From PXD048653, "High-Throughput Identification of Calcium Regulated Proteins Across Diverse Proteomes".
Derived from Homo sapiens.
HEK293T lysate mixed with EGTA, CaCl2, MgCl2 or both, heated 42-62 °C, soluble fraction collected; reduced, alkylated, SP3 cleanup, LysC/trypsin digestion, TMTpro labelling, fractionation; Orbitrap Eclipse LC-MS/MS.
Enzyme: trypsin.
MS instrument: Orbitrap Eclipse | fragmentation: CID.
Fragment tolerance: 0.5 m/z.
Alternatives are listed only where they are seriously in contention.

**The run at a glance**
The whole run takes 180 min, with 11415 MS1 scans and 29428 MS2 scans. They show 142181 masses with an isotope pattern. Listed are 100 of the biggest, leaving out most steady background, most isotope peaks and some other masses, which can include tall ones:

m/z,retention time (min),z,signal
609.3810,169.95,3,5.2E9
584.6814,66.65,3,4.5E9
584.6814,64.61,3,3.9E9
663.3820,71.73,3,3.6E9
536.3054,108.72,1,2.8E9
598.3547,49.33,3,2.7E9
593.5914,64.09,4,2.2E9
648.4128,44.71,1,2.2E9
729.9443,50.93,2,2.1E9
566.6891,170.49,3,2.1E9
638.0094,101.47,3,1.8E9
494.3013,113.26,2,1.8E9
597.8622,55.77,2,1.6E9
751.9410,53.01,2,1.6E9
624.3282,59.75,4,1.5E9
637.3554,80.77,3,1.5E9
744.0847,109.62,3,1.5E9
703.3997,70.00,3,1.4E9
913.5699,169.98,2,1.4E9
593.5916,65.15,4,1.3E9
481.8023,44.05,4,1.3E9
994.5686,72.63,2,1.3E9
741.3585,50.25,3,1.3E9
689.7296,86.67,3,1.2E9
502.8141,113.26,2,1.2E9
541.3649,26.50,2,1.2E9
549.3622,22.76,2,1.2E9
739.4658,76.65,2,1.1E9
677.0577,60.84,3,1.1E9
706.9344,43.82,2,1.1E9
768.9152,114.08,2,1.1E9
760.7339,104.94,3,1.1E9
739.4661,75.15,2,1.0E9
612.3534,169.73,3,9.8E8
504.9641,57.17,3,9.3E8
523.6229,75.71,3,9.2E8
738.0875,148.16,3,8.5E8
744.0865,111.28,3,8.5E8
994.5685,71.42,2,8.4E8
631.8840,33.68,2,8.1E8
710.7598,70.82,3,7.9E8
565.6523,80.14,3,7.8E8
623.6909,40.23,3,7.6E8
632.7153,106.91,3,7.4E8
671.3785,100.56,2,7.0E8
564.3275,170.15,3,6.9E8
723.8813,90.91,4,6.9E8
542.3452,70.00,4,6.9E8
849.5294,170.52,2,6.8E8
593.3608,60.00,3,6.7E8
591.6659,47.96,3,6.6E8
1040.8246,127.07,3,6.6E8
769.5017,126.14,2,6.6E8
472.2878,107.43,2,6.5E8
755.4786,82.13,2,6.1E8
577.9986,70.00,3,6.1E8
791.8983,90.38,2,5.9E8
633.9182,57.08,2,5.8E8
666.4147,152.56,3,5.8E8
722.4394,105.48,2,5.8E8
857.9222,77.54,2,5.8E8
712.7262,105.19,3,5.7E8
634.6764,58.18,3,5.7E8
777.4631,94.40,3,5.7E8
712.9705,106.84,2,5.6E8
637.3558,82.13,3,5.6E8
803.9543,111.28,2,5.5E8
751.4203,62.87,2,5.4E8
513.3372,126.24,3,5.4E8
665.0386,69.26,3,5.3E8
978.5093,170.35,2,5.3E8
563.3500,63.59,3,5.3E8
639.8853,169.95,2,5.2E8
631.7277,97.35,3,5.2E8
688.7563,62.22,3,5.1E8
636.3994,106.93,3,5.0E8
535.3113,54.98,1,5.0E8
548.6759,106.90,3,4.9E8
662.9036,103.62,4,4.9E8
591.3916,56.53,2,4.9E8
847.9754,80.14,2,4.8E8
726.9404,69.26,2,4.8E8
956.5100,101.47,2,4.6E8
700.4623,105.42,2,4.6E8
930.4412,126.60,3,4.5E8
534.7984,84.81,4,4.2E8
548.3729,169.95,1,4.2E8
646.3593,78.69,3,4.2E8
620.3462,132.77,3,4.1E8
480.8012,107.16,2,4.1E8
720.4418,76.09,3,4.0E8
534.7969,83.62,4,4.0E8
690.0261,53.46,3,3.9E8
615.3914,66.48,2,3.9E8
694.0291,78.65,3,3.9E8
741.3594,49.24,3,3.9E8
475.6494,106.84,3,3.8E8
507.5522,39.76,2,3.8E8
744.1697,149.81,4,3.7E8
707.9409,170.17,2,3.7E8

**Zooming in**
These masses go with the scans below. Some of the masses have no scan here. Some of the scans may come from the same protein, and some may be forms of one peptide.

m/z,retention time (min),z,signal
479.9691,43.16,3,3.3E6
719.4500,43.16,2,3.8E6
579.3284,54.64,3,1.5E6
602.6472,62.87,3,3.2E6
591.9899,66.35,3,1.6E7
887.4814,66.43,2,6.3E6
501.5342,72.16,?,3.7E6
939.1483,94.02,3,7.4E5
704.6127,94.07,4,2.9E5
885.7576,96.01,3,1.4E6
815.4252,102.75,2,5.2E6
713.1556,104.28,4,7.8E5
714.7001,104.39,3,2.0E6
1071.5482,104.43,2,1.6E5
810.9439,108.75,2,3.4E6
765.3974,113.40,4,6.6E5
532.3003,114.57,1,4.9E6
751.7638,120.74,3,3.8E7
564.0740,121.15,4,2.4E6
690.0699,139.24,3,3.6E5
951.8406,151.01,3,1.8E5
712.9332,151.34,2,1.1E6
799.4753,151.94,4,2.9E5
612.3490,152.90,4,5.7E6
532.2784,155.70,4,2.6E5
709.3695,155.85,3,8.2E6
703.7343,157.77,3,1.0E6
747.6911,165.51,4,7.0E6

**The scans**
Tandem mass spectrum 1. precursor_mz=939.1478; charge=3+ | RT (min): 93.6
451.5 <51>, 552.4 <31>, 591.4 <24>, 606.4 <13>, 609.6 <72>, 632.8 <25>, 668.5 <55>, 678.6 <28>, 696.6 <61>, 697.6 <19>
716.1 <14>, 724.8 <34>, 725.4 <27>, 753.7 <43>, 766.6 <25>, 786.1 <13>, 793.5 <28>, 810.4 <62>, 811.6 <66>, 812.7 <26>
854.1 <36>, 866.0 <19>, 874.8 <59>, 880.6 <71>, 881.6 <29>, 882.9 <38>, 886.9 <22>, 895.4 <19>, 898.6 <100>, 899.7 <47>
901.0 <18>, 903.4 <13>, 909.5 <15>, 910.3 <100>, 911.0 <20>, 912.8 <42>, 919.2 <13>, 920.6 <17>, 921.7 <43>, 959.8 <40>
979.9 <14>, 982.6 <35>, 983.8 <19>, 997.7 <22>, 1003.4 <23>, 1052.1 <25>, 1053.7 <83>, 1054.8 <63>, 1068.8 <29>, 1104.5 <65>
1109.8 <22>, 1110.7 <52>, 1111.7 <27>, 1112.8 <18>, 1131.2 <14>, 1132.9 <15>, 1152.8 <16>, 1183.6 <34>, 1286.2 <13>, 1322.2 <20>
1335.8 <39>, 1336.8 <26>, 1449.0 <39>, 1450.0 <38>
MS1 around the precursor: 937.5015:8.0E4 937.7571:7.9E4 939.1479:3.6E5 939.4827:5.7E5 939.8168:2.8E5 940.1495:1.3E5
Peaks accounted for:
ion	m/z
y1	451.5
b3	606.4
y3	609.6
b11(2+)	668.5
y4-18	678.6
y4	696.6
y4 M+1	697.6
b12-18(2+)	716.1
b13(2+)	753.7
b4	766.6
b14(2+)	810.4
y5	811.6
y5 M+1	812.7
b15(2+)	874.8
y6	898.6
y6 M+1	899.7
b16(2+)	910.3
b17(2+)	959.8
y7	997.7
b18(2+)	1003.4
b7	1053.7
b7 M+1	1054.8
y8	1068.8
b20(2+)	1104.5
b8	1110.7
b8 M+1	1111.7
b21(2+)	1132.9
b11	1335.8
b11 M+1	1336.8
b12	1449.0
b12 M+1	1450.0
Call: (+304.21)-SVDC(+57.02)SEAGPGALGLEAVSDSGTK(+304.21)
P(correct): 99%

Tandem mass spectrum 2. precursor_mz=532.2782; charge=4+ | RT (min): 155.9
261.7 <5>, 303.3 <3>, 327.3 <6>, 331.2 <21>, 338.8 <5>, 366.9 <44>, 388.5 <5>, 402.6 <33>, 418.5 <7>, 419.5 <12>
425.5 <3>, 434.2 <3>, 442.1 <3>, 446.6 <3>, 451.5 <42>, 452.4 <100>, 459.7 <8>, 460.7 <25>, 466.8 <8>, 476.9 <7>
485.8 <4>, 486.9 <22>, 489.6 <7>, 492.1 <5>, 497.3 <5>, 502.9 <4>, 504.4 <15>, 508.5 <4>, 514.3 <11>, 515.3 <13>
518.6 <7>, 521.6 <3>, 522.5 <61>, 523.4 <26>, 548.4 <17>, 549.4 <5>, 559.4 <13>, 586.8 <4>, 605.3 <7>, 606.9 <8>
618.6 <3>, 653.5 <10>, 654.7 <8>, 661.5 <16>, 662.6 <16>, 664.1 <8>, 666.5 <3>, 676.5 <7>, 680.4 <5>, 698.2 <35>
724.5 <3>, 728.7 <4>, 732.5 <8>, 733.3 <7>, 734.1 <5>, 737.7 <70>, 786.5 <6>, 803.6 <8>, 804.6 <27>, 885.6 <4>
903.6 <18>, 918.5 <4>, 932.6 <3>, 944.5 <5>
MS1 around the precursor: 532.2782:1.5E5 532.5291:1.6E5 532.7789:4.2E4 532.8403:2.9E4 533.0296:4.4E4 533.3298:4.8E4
Peaks accounted for:
ion	m/z
y3(2+)	327.3
b4(2+)	366.9
y1	451.5
y2-18	504.4
y2	522.5
y2 M+1	523.4
b2	548.4
b2 M+1	549.4
b8(2+)	606.9
y3	653.5
b3	661.5
y8(2+)	662.6
b9(2+)	664.1
y9(2+)	698.2
b4	732.5
b10(2+)	737.7
b5	803.6
b6	918.5
Call: (+304.21)-DQLAADMYNFMAK(+304.21)
P(correct): 99%

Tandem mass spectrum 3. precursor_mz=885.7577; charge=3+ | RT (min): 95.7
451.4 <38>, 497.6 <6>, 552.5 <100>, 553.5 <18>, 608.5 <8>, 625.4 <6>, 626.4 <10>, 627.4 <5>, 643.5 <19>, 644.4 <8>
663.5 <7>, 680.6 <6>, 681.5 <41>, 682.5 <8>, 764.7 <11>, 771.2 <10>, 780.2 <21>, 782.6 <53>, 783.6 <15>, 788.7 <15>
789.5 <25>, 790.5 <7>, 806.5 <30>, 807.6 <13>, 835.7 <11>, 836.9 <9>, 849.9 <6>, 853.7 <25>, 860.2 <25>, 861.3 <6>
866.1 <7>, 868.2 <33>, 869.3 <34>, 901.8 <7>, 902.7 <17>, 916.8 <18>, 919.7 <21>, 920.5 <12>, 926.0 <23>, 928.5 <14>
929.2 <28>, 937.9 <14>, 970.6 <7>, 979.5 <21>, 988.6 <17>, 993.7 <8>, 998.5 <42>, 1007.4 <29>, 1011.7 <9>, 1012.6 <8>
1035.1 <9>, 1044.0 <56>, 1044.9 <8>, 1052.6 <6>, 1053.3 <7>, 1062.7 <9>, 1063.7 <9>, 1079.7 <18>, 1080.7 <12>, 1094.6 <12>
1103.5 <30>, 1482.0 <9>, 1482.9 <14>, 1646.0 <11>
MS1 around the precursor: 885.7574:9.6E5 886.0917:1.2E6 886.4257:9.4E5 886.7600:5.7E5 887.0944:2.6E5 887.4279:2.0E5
Peaks accounted for:
ion	m/z
y1	451.4
y2	552.5
y2 M+1	553.5
b5-18	625.4
b5-17	626.4
b5	643.5
b5 M+1	644.4
y3-18	663.5
y3	681.5
y3 M+1	682.5
y12-18(2+)	780.2
y4	782.6
y4 M+1	783.6
b6	806.5
b6 M+1	807.6
y5-18	835.7
y5	853.7
y13-18(2+)	860.2
y13(2+)	869.3
y14-18(2+)	916.8
b7	919.7
b7 M+1	920.5
b16(2+)	937.9
y7-18	993.7
y15(2+)	1007.4
y7	1011.7
b18(2+)	1052.6
b8-17	1062.7
y16(2+)	1063.7
b8	1079.7
b8 M+1	1080.7
Call: QWNTLYLC(+57.02)GTDEYGTATETK(+304.21)
P(correct): 99%

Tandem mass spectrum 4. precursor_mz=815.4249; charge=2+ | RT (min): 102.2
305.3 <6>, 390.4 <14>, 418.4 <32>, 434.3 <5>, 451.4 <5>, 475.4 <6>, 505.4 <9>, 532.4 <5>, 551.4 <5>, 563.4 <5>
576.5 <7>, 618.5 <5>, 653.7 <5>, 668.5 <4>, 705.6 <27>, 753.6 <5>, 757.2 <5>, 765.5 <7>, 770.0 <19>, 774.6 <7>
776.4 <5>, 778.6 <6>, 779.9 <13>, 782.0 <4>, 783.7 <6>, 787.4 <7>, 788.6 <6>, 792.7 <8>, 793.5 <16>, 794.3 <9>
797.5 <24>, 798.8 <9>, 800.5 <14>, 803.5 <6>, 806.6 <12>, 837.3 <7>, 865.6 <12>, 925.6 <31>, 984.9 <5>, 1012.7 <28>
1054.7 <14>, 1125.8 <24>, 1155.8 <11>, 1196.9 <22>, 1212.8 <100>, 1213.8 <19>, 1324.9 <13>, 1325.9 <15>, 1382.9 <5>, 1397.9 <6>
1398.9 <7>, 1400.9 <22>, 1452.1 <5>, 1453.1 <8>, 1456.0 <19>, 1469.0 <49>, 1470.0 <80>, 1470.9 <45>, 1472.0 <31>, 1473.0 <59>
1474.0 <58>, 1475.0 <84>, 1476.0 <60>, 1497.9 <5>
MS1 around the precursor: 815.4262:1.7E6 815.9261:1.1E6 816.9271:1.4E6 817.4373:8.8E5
Peaks accounted for:
ion	m/z
a1	390.4
b1	418.4
y3	434.3
b2	475.4
y4	505.4
b3	576.5
y5	618.5
b4	705.6
y6	765.5
p-18(2+)	806.6
b5	865.6
y7	925.6
b6	1012.7
y8	1054.7
b7	1125.8
y9	1155.8
b8	1196.9
y10	1212.8
y10 M+1	1213.8
b9	1324.9
b10	1456.0
Call: (+304.21)-LGTEC(+57.02)FLAQMR
P(correct): 99%

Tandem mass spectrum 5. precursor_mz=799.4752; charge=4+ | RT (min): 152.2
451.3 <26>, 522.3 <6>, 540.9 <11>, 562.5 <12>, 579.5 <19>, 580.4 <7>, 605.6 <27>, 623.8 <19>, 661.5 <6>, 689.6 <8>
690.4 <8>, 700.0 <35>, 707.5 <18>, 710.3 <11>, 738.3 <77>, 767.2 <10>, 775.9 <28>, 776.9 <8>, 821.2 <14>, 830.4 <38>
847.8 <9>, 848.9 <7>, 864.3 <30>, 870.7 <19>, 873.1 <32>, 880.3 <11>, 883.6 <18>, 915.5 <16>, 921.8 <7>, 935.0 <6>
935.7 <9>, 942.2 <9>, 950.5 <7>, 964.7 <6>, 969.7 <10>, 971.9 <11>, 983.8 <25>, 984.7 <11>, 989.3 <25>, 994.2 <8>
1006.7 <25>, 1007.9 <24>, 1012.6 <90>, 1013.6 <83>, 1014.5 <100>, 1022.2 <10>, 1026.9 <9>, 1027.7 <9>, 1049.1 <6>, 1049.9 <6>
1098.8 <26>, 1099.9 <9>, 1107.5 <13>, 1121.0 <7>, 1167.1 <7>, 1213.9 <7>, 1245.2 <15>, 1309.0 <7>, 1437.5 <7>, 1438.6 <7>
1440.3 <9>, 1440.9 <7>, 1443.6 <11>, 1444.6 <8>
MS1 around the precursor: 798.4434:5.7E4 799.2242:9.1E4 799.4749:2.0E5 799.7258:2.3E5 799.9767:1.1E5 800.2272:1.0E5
Peaks accounted for:
ion	m/z
y1	451.3
b4(2+)	540.9
y2-17	562.5
y2	579.5
y2 M+1	580.4
b5(2+)	605.6
y3-18	689.6
b10(3+)	700.0
y3	707.5
b11(3+)	738.3
b13(3+)	830.4
y4	870.7
b14(3+)	873.1
y9(2+)	880.3
y5	983.8
y5 M+1	984.7
y6	1098.8
y6 M+1	1099.9
y7	1213.9
b13(2+)	1245.2
Call: (+304.21)-TLK(+304.21)EEVQK(+304.21)LDDLYQQK(+304.21)
P(correct): 99%

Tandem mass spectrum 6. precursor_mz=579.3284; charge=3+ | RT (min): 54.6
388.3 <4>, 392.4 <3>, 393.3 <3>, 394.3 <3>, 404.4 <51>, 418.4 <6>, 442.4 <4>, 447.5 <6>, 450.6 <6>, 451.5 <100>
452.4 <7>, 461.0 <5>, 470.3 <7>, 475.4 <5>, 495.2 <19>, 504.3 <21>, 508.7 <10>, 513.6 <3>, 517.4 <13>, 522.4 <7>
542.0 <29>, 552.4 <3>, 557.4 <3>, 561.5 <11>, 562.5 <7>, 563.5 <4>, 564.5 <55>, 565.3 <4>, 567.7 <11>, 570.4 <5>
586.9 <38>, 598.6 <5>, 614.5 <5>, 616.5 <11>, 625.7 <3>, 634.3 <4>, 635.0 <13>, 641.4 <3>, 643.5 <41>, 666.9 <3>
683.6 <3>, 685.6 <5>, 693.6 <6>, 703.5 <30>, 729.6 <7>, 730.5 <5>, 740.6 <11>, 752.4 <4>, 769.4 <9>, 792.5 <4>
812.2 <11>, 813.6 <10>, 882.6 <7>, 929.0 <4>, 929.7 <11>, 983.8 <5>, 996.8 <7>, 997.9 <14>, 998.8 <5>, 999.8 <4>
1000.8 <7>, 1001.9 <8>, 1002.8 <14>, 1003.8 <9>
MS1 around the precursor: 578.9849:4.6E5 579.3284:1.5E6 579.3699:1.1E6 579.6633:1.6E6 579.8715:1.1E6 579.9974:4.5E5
Peaks accounted for:
ion	m/z
b1	404.4
y1	451.5
y1 M+1	452.4
y6(2+)	517.4
b7(2+)	522.4
y2	564.5
b8(2+)	586.9
b3	616.5
b9(2+)	643.5
y3	693.6
b4	703.5
b6	929.7
Call: (+304.21)-VPDSPENELK(+304.21)
P(correct): 99%

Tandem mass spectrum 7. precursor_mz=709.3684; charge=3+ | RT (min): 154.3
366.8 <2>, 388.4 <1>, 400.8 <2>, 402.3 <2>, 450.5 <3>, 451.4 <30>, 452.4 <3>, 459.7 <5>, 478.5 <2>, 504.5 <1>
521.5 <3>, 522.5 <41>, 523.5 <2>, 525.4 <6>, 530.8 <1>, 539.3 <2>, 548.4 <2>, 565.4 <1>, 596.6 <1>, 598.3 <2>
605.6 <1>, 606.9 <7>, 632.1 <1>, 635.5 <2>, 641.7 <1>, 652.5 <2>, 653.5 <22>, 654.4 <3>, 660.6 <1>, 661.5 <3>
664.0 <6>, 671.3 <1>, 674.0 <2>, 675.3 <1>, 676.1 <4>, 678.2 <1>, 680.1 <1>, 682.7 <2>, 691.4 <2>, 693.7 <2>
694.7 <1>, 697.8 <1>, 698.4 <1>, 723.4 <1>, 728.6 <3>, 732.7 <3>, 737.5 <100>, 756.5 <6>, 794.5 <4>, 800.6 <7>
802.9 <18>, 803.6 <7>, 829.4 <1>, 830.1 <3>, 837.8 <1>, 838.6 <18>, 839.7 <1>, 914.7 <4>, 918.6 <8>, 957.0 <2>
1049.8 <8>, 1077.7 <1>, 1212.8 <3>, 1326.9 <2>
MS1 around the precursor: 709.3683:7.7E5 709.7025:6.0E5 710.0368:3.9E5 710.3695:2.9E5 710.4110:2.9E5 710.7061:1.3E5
The same neutral mass as scan 2, in a different charge state, but 2 min earlier. Shared peaks include that scan's b5, b6, b8(2+), b9(2+), b10(2+), y1, y2 and y3.
Peaks accounted for:
ion	m/z
y1	451.4
y1 M+1	452.4
y2	522.5
y2 M+1	523.5
b7(2+)	525.4
b2	548.4
b8(2+)	606.9
y3-18	635.5
y3	653.5
y3 M+1	654.4
b3	661.5
b9(2+)	664.0
b10-18(2+)	728.6
b4	732.7
b10(2+)	737.5
y4	800.6
b11(2+)	802.9
b5	803.6
b12(2+)	838.6
y5	914.7
b6	918.6
b7	1049.8
y6	1077.7
b8	1212.8
Call: (+304.21)-DQLAADMYNFMAK(+304.21)
P(correct): 99%

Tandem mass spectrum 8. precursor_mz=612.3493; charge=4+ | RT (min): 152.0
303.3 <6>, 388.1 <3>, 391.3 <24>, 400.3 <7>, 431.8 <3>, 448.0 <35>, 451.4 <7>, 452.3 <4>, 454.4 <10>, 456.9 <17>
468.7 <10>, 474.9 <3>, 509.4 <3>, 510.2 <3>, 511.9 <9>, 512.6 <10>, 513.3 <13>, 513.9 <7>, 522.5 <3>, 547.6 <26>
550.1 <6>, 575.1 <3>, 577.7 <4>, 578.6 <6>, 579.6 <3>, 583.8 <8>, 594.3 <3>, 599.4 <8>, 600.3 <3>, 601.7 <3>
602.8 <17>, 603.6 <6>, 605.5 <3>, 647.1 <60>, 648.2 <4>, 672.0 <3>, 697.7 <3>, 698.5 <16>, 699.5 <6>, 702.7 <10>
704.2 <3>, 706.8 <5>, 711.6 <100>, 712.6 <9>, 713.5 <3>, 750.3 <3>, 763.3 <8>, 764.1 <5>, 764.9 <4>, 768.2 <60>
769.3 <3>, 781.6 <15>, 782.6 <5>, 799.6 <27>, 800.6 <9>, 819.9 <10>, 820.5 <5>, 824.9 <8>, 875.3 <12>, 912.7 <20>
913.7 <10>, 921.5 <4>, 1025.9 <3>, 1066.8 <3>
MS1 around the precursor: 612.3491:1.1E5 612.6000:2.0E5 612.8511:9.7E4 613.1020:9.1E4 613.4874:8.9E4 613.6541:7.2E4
Peaks accounted for:
ion	m/z
y1	451.4
y4(2+)	454.4
b5(2+)	456.9
y5(2+)	511.9
y6(2+)	547.6
b2	599.4
b2 M+1	600.3
y8(2+)	647.1
b3	698.5
b3 M+1	699.5
y9(2+)	711.6
y10(2+)	768.2
b4-18	781.6
b4-18 M+1	782.6
b4	799.6
b4 M+1	800.6
y12(2+)	875.3
b5	912.7
b5 M+1	913.7
b6	1025.9
Call: (+304.21)-FFVTLLEAQADYHRK(+304.21)
P(correct): 99%

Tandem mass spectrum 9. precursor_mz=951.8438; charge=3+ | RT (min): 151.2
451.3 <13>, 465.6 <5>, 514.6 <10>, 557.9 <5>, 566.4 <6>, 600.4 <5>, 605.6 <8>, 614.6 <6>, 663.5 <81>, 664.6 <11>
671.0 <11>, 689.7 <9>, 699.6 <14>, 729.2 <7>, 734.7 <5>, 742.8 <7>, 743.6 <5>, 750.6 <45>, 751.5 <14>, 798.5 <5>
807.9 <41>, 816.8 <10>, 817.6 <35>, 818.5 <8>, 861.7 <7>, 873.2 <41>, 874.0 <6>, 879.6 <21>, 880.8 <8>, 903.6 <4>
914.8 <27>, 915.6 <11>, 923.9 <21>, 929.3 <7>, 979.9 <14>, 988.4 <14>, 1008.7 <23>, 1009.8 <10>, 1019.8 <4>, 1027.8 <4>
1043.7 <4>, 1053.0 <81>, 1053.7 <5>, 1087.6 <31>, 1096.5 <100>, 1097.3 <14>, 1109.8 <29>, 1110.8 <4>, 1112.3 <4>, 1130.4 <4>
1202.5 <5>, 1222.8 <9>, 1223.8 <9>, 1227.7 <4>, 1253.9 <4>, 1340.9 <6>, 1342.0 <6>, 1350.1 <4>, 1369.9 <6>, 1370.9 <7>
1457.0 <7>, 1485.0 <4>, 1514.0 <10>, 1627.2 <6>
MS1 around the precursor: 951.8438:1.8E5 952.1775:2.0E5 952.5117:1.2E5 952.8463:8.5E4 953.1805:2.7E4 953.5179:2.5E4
Peaks accounted for:
ion	m/z
y1	451.3
b1	465.6
b6(2+)	514.6
b7(2+)	557.9
y2	566.4
b8-18(2+)	605.6
b8(2+)	614.6
y3	663.5
y3 M+1	664.6
b9(2+)	671.0
b10(2+)	699.6
y10(2+)	729.2
y4	750.6
y4 M+1	751.5
b12(2+)	816.8
b4	817.6
b4 M+1	818.5
b13(2+)	873.2
y5	879.6
y5 M+1	880.8
b14(2+)	923.9
b15(2+)	988.4
y6	1008.7
y6 M+1	1009.8
b6	1027.8
b16-18(2+)	1043.7
b16(2+)	1053.0
b17(2+)	1096.5
y7	1109.8
y7 M+1	1110.8
b19(2+)	1202.5
y8	1222.8
b8	1227.7
b9	1340.9
b9 M+1	1342.0
y9	1369.9
y10	1457.0
b11	1485.0
y11	1514.0
Call: (+304.21)-C(+57.02)SHQPISLLGSFLTEESPDK(+304.21)
P(correct): 90%

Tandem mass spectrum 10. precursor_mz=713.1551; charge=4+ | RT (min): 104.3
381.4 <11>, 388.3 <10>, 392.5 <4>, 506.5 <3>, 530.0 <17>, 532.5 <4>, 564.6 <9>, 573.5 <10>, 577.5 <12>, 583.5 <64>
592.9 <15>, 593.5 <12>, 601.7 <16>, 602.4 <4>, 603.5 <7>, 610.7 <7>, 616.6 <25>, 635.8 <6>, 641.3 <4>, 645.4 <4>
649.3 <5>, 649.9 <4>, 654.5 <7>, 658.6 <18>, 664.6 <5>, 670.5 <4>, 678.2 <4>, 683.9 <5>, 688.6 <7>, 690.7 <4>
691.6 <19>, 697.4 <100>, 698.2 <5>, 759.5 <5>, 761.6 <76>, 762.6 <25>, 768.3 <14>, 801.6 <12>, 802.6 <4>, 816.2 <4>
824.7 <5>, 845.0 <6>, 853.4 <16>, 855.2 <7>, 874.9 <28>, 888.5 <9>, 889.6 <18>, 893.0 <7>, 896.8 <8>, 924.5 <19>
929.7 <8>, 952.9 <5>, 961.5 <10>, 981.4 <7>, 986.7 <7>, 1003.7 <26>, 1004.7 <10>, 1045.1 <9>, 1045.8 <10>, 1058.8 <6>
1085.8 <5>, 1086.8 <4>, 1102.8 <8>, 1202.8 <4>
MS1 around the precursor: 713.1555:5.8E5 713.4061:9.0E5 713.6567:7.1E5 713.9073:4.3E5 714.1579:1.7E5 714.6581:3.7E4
Peaks accounted for:
ion	m/z
y7(2+)	381.4
y4	506.5
b9(2+)	530.0
b10(2+) or a5	573.5
b13(3+) or b5-18	583.5
y5	593.5
b14(3+)	616.6
b12(2+)	658.6
y6	664.6
b6-18	670.5
b6	688.6
b16(3+)	697.4
y7	761.6
y7 M+1	762.6
y11(2+)	768.3
b7	801.6
b7 M+1	802.6
y12(2+)	824.7
y13(2+)	853.4
b13(2+)	874.9
y8	889.6
y14(2+)	896.8
b14(2+)	924.5
b8	929.7
y15(2+)	961.5
b15(2+)	981.4
y9	1003.7
y9 M+1	1004.7
b16(2+)	1045.1
b9	1058.8
y10	1102.8
b11	1202.8
Call: RLTVMSLQESGLK(+304.21)VNQPASFAIR
P(correct): 99%

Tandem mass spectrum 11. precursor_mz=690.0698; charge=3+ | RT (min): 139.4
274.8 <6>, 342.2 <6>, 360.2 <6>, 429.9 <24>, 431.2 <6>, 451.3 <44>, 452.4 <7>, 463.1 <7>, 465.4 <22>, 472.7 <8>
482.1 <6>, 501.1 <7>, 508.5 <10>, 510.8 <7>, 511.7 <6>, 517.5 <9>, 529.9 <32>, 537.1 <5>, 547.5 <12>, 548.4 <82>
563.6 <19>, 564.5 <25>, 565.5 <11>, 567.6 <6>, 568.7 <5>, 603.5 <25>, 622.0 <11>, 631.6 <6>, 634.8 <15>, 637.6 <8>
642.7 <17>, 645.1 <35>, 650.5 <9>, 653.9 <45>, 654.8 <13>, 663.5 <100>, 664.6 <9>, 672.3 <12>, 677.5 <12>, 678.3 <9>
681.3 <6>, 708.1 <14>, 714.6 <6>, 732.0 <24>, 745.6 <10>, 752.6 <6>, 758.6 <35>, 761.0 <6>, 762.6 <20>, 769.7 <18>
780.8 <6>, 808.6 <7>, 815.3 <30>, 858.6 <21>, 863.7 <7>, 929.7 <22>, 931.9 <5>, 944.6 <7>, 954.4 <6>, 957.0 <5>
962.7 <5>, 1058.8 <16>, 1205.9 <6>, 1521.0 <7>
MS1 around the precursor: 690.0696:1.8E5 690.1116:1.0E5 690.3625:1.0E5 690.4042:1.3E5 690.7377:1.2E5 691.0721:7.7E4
Peaks accounted for:
ion	m/z
y2(2+)	274.8
b5(2+)	429.9
y1	451.3
y1 M+1	452.4
b6(2+)	465.4
b2	517.5
b7(2+)	529.9
y2	548.4
a3 or b8(2+)	603.5
b3	631.6
b9-18(2+)	645.1
b9(2+)	653.9
y3	663.5
y3 M+1	664.6
b4	745.6
b11(2+)	761.0
y4	762.6
b5	858.6
y5	863.7
b6	929.7
b7	1058.8
b8	1205.9
b11	1521.0
Call: (+304.21)-IVNNLAEFTVDPK(+304.21)
P(correct): 99%

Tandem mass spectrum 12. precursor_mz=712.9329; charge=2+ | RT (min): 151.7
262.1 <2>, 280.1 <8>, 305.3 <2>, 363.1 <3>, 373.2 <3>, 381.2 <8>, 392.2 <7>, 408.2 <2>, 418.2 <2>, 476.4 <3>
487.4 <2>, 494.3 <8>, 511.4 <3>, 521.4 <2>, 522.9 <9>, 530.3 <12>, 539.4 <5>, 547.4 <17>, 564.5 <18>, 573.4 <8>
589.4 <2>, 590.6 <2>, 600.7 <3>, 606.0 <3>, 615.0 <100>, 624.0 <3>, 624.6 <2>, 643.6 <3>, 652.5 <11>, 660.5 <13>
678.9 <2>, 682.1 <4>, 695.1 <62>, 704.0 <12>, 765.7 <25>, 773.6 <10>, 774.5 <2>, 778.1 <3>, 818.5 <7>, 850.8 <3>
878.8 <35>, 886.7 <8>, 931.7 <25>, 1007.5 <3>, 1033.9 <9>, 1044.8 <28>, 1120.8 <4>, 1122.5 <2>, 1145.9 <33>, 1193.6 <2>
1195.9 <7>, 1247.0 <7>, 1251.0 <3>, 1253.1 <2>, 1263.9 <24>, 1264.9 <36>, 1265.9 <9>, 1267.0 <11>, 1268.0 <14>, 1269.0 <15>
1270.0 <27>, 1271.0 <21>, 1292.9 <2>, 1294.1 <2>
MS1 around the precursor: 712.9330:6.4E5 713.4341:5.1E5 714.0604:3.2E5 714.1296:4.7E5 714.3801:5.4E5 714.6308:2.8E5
Peaks accounted for:
ion	m/z
b1	392.2
a2	511.4
b2-18	521.4
y4-17	530.3
b2	539.4
y4	547.4
a3	624.6
y5-17	643.6
b3	652.5
y5	660.5
p-18(2+)	704.0
b4	765.7
y6	773.6
y6 M+1	774.5
b5	878.8
y7	886.7
y8	1033.9
b8	1251.0
Call: (+304.21)-SFLILPFQR
P(correct): 80%
Lower-ranked matches: (+304.21)-SFLLLPFQR (15%)
Mass alone cannot separate the I and L versions.

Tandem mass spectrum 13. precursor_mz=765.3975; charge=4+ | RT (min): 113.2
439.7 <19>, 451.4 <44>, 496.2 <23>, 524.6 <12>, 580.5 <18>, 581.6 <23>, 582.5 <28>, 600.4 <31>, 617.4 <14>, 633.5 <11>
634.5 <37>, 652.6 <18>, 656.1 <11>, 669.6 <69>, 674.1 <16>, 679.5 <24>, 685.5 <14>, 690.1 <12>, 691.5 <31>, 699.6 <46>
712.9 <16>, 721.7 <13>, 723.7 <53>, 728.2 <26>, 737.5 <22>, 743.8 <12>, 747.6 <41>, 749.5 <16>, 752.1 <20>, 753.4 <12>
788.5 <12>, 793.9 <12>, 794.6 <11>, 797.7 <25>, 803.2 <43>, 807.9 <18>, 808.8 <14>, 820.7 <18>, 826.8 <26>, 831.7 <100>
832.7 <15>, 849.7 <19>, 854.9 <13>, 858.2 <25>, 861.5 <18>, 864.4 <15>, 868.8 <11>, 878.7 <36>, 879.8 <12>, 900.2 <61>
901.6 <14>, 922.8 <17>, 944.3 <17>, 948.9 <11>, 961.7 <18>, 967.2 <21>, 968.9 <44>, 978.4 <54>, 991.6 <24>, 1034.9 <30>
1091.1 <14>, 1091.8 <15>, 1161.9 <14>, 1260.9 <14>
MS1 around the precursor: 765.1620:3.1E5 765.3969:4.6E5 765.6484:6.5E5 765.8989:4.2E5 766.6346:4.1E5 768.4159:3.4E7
Peaks accounted for:
ion	m/z
y1	451.4
y2	582.5
y13(3+)	600.4
b4-17	617.4
b4	634.5
y3	669.6
b11(2+)	699.6
b12(2+)	728.2
a5	737.5
y11(2+)	803.2
y12(2+)	831.7
b6-17	861.5
b15-18(2+)	868.8
b6	878.7
b6 M+1	879.8
y13(2+)	900.2
y5-18	901.6
y15(2+)	978.4
b7	991.6
y16(2+)	1034.9
y17(2+)	1091.1
b9	1161.9
b10	1260.9
Call: (+304.21)-AGSNMLLIGVHGPTTPC(+57.02)EEVSMK(+304.21) with a sodium ion in place of a proton (+21.982 Da); the site is not settled
P(correct): 90%

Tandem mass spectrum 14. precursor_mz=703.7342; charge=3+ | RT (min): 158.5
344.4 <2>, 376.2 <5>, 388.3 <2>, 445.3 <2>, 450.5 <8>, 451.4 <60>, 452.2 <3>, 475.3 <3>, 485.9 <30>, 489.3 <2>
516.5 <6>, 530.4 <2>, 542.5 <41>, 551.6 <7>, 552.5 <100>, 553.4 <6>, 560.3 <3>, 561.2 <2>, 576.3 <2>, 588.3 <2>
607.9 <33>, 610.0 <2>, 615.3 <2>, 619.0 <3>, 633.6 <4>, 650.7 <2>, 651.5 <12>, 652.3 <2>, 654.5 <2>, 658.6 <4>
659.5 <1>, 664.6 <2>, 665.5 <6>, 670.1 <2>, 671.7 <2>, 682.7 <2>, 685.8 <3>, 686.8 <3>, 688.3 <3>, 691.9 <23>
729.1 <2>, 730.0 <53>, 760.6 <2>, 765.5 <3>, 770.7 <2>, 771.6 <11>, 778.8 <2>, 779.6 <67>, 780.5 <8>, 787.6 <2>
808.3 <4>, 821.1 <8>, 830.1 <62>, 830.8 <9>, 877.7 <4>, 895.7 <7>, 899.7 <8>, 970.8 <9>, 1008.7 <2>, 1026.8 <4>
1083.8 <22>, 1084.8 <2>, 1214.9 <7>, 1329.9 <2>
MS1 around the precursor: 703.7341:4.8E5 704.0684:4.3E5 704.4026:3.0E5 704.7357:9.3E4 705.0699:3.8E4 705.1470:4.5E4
Peaks accounted for:
ion	m/z
y1	451.4
y1 M+1	452.2
b6(2+)	485.9
b7(2+)	542.5
y2	552.5
y2 M+1	553.4
b8(2+)	607.9
y3-18	633.6
y3	651.5
y3 M+1	652.3
b3	658.6
b3 M+1	659.5
b9(2+)	665.5
b10(2+)	730.0
b11-18(2+)	770.7
b4	771.6
b11(2+)	779.6
b12-18(2+)	821.1
b12(2+)	830.1
y5-18	877.7
y5	895.7
b5	899.7
b6	970.8
y6	1026.8
b7	1083.8
b7 M+1	1084.8
b8	1214.9
b9	1329.9
Call: (+304.21)-PQQIQALMDEVTK(+304.21)
P(correct): 99%

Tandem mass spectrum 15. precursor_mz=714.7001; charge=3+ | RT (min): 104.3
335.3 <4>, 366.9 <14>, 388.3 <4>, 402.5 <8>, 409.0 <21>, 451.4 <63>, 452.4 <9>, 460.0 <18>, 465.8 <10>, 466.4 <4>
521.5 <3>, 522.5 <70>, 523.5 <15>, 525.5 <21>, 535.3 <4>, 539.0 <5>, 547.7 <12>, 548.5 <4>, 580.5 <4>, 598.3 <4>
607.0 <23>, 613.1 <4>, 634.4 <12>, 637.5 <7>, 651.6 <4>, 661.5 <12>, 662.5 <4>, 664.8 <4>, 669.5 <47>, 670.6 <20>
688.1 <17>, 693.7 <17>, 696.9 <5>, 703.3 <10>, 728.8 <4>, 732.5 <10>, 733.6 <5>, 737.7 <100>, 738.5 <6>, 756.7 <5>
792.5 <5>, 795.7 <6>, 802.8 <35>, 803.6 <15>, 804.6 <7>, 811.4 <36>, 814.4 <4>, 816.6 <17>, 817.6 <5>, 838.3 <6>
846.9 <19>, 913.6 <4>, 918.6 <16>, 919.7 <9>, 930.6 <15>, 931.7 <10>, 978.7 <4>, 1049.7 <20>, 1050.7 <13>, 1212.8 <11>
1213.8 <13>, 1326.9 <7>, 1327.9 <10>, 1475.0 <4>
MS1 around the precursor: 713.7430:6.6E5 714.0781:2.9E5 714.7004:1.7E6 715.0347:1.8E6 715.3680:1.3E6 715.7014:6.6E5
Compared with scan 2, this peptide measures about 15.99 Da heavier. Recurring here: scan 2's b3, b4, b4(2+), b6, b8(2+), b10(2+), y1 and y2. Shifted by that mass, divided by the ion's charge: that scan's y3 to 669.5, y3(2+) to 335.3.
Peaks accounted for:
ion	m/z
y3(2+)	335.3
b4(2+)	366.9
y4(2+)	409.0
y1	451.4
y1 M+1	452.4
b6(2+)	460.0
y5(2+)	465.8
y2	522.5
y2 M+1	523.5
b7(2+)	525.5
y6(2+)	547.7
b2	548.5
b8(2+)	607.0
y7(2+)	613.1
y3-18	651.6
b3	661.5
b3 M+1	662.5
y3	669.5
y9-18(2+)	696.9
b4	732.5
b4 M+1	733.6
b10(2+)	737.7
y4	816.6
y4 M+1	817.6
y5-17	913.6
b6	918.6
b6 M+1	919.7
y5	930.6
y5 M+1	931.7
b7	1049.7
b7 M+1	1050.7
b8	1212.8
Call: (+304.21)-DQLAADMYNFM(+15.99)AK(+304.21)
P(correct): 99%

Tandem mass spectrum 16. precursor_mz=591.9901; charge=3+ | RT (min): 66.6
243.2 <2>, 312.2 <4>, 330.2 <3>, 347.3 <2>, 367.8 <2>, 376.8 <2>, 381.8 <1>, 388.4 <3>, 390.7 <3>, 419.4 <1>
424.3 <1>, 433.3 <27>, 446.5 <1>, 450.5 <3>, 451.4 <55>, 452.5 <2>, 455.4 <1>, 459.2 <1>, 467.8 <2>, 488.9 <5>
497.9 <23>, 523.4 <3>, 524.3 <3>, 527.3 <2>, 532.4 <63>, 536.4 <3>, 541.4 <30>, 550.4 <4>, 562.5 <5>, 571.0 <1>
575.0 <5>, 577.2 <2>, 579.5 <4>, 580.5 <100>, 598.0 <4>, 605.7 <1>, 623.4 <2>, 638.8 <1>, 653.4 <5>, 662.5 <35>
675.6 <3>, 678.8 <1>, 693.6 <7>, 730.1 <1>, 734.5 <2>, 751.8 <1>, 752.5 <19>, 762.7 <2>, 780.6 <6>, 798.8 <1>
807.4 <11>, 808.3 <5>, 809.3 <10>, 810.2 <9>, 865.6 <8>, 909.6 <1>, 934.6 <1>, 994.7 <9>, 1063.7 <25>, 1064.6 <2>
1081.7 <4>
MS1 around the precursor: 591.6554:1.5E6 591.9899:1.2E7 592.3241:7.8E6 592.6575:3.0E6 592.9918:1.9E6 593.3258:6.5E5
Peaks accounted for:
ion	m/z
b5(2+)	433.3
y1	451.4
y1 M+1	452.5
b6-18(2+)	488.9
b6(2+)	497.9
b7-18(2+)	532.4
b2	536.4
b7(2+)	541.4
y2-18	562.5
y2	580.5
b8(2+)	598.0
b3	623.4
b9-18(2+)	653.4
b9(2+)	662.5
y3-18	675.6
y3	693.6
b4	752.5
y4	780.6
b5	865.6
b6	994.7
b7-18	1063.7
b7-18 M+1	1064.6
b7	1081.7
Call: (+304.21)-C(+57.02)ASELESLEK(+304.21)
P(correct): 99%

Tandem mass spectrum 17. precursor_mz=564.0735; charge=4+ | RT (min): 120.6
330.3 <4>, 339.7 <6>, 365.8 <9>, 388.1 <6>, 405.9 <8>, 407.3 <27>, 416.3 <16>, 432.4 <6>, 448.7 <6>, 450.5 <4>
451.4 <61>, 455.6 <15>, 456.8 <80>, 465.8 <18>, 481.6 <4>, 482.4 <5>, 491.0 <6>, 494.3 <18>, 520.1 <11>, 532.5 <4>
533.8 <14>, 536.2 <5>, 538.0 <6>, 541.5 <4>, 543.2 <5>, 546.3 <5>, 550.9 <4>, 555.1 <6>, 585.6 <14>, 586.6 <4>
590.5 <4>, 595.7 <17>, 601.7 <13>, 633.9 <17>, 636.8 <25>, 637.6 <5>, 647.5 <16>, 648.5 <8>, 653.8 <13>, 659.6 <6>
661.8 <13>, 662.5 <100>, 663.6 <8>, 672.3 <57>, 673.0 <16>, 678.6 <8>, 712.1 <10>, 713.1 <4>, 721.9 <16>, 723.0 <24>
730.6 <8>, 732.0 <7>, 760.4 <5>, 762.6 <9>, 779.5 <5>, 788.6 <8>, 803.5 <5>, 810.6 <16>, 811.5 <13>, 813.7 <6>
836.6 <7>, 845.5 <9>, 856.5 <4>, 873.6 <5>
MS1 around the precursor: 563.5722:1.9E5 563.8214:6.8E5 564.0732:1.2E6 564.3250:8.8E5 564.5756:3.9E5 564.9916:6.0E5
Peaks accounted for:
ion	m/z
y1	451.4
b8(2+)	494.3
y6(2+)	533.8
y8(2+)	633.9
y9(2+)	662.5
y3	678.6
y10(2+)	712.1
b12-18(2+)	723.0
b5	730.6
y11(2+)	762.6
b14(2+)	845.5
Call: (+304.21)-APSVATVGSIC(+57.02)DLNLK(+304.21)
P(correct): 99%

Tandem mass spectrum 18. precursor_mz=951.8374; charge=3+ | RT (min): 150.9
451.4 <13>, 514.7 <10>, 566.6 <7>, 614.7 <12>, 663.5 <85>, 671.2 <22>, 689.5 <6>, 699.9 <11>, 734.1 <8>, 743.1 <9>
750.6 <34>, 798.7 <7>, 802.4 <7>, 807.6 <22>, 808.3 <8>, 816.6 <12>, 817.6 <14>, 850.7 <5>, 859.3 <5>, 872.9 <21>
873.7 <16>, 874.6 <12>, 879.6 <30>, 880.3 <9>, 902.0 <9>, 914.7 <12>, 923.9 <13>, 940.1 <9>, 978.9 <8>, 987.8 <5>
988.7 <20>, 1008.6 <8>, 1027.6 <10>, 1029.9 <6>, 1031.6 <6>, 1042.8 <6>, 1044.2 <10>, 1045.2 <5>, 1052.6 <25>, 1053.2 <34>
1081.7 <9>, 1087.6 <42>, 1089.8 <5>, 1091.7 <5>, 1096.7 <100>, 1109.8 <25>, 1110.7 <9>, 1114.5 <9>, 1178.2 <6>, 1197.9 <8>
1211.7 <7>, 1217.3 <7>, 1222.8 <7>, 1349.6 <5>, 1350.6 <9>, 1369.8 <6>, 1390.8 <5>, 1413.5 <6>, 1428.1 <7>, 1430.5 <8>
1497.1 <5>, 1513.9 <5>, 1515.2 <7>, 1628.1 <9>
The same precursor as scan 9 and at about the same time. Recurring here: scan 9's y3, y4, y5, y6, y7, y8, y9 and y11.
Peaks accounted for:
ion	m/z
y1	451.4
b6(2+)	514.7
y2	566.6
b8(2+)	614.7
y3	663.5
b9(2+)	671.2
b3	689.5
b10(2+)	699.9
b11-18(2+)	734.1
b11(2+)	743.1
y4	750.6
b12-18(2+)	807.6
b12(2+)	816.6
b4	817.6
b13(2+)	872.9
y5	879.6
b14(2+)	923.9
y6	1008.6
b6	1027.6
b16(2+)	1052.6
y7-18	1091.7
y7	1109.8
y7 M+1	1110.7
b7	1114.5
y8	1222.8
y9	1369.8
y11	1513.9
Call: (+304.21)-C(+57.02)SHQPISLLGSFLTEESPDK(+304.21)
P(correct): 99%

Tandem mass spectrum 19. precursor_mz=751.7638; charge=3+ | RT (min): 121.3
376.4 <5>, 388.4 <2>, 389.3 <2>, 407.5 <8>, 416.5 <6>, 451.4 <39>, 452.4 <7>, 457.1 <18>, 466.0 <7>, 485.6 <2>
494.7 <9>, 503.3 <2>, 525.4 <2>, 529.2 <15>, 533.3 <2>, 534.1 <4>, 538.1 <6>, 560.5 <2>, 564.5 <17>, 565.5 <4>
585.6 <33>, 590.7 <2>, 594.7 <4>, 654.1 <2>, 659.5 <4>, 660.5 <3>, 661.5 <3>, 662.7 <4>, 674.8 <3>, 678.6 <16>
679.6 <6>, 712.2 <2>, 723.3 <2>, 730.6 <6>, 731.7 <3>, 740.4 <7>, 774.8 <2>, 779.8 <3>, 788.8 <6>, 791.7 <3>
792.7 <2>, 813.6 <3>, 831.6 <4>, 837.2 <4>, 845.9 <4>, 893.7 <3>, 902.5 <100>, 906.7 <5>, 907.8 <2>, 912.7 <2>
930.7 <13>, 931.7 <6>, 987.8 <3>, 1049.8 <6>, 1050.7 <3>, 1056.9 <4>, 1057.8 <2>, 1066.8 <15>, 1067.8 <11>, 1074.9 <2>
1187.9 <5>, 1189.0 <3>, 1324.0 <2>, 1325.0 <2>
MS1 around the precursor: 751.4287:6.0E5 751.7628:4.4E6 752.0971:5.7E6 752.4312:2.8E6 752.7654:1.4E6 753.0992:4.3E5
Same neutral mass as scan 17, in a different charge state. Shared peaks include scan 17's b5, b8(2+), y1, y3 and y9(2+).
Peaks accounted for:
ion	m/z
b1	376.4
y1	451.4
y1 M+1	452.4
b8(2+)	494.7
b9-18(2+)	529.2
b9(2+)	538.1
b3	560.5
y2	564.5
y2 M+1	565.5
b10-18(2+)	585.6
b10(2+)	594.7
b4	659.5
y3-17	661.5
y9(2+)	662.7
y3	678.6
y3 M+1	679.6
b5	730.6
b5 M+1	731.7
y4	791.7
y4 M+1	792.7
b6-18	813.6
b6	831.6
y5	906.7
y5 M+1	907.8
b7	930.7
b7 M+1	931.7
b8	987.8
y6-17	1049.8
y6-17 M+1	1050.7
y6	1066.8
y6 M+1	1067.8
b9	1074.9
b10	1187.9
b10 M+1	1189.0
Call: (+304.21)-APSVATVGSIC(+57.02)DLNLK(+304.21)
P(correct): 99%

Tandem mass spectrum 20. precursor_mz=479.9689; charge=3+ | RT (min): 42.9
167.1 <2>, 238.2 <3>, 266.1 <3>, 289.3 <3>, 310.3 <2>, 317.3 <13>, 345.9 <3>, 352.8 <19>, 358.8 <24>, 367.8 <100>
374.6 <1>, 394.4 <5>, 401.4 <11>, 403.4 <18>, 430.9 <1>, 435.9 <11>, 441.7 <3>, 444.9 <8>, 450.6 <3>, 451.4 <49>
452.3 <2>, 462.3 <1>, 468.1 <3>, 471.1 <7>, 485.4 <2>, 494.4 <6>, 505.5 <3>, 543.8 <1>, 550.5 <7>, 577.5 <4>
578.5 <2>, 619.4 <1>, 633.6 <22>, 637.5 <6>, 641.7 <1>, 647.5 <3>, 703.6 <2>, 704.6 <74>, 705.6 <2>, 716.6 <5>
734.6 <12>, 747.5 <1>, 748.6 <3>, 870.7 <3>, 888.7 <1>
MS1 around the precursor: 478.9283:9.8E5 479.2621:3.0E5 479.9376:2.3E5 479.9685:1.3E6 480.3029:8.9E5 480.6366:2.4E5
Peaks accounted for:
ion	m/z
b3(2+)	317.3
b4(2+)	352.8
y4-18(2+)	358.8
y4(2+)	367.8
y5-18(2+)	394.4
b5(2+)	401.4
y5(2+)	403.4
b6-18(2+)	435.9
b6(2+)	444.9
y1	451.4
y1 M+1	452.3
b7-18(2+)	485.4
b7(2+)	494.4
b2	505.5
y2	550.5
b3	633.6
y3	637.5
b4	704.6
b4 M+1	705.6
y4-18	716.6
y4	734.6
b6-18	870.7
b6	888.7
Call: (+304.21)-SLQAPSVK(+304.21)
P(correct): 99%

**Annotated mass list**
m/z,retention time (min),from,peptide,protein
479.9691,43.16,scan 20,(+304.21)-SLQAPSVK(+304.21),NDC80
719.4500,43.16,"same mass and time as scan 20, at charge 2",(+304.21)-SLQAPSVK(+304.21),NDC80
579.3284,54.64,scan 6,(+304.21)-VPDSPENELK(+304.21),PATJ
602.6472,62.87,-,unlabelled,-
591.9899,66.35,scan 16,(+304.21)-C(+57.02)ASELESLEK(+304.21),NDC80
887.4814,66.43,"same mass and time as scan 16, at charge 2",(+304.21)-C(+57.02)ASELESLEK(+304.21),NDC80
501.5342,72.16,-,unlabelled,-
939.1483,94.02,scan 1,(+304.21)-SVDC(+57.02)SEAGPGALGLEAVSDSGTK(+304.21),FLNB
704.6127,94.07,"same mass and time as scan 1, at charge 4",(+304.21)-SVDC(+57.02)SEAGPGALGLEAVSDSGTK(+304.21),FLNB
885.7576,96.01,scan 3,QWNTLYLC(+57.02)GTDEYGTATETK(+304.21),MARS1
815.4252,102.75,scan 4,(+304.21)-LGTEC(+57.02)FLAQMR,ZW10
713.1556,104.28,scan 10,RLTVMSLQESGLK(+304.21)VNQPASFAIR,FLNB
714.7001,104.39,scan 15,(+304.21)-DQLAADMYNFM(+15.99)AK(+304.21),ARHGAP17
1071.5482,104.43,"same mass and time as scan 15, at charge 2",(+304.21)-DQLAADMYNFM(+15.99)AK(+304.21),ARHGAP17
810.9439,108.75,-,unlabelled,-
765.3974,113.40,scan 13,(+304.21)-AGSNMLLIGVHGPTTPC(+57.02)EEVSMK(+304.21) with a sodium ion in place of a proton (+21.982 Da); the site is not settled,FLNB
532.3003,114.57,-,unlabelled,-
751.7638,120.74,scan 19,(+304.21)-APSVATVGSIC(+57.02)DLNLK(+304.21),FLNB
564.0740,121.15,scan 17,(+304.21)-APSVATVGSIC(+57.02)DLNLK(+304.21),FLNB
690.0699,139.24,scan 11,(+304.21)-IVNNLAEFTVDPK(+304.21),FLNB
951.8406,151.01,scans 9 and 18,(+304.21)-C(+57.02)SHQPISLLGSFLTEESPDK(+304.21),ARHGEF5 (or a close relative)
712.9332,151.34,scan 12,(+304.21)-SFLILPFQR (I or L uncertain),ARHGEF5 (or a close relative)
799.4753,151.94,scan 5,(+304.21)-TLK(+304.21)EEVQK(+304.21)LDDLYQQK(+304.21),NDC80
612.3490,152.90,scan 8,(+304.21)-FFVTLLEAQADYHRK(+304.21),ARHGAP17
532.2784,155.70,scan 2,(+304.21)-DQLAADMYNFMAK(+304.21),ARHGAP17
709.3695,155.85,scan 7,(+304.21)-DQLAADMYNFMAK(+304.21),ARHGAP17
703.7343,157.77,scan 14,(+304.21)-PQQIQALMDEVTK(+304.21),MARS1
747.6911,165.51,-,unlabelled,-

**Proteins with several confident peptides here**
- Scans 1, 10, 11, 13, 17 and 19: 5 peptides of Filamin-B (FLNB, O75369). These scans cover residues 661-673, 1155-1177, 2105-2120, 2289-2311 and 2540-2562 of its 2602 residues.
- Scans 2, 7, 8 and 15: 2 peptides of Rho GTPase-activating protein 17 (ARHGAP17, Q68EM7). These scans cover residues 192-204 and 211-225 of its 881 residues.
- Scans 3 and 14: 2 peptides of Methionine--tRNA ligase, cytoplasmic (MARS1, P56192). These scans cover residues 302-321 and 839-851 of its 900 residues.
- Scans 5, 16 and 20: 3 peptides of Kinetochore protein NDC80 homolog (NDC80, O14777). These scans cover residues 116-123, 502-517 and 528-537 of its 642 residues.
- Scans 9, 12 and 18: 2 peptides of Rho guanine nucleotide exchange factor 5 (ARHGEF5, Q12774). These scans cover residues 458-477 and 1308-1316 of its 1597 residues. Each could also come from a close relative.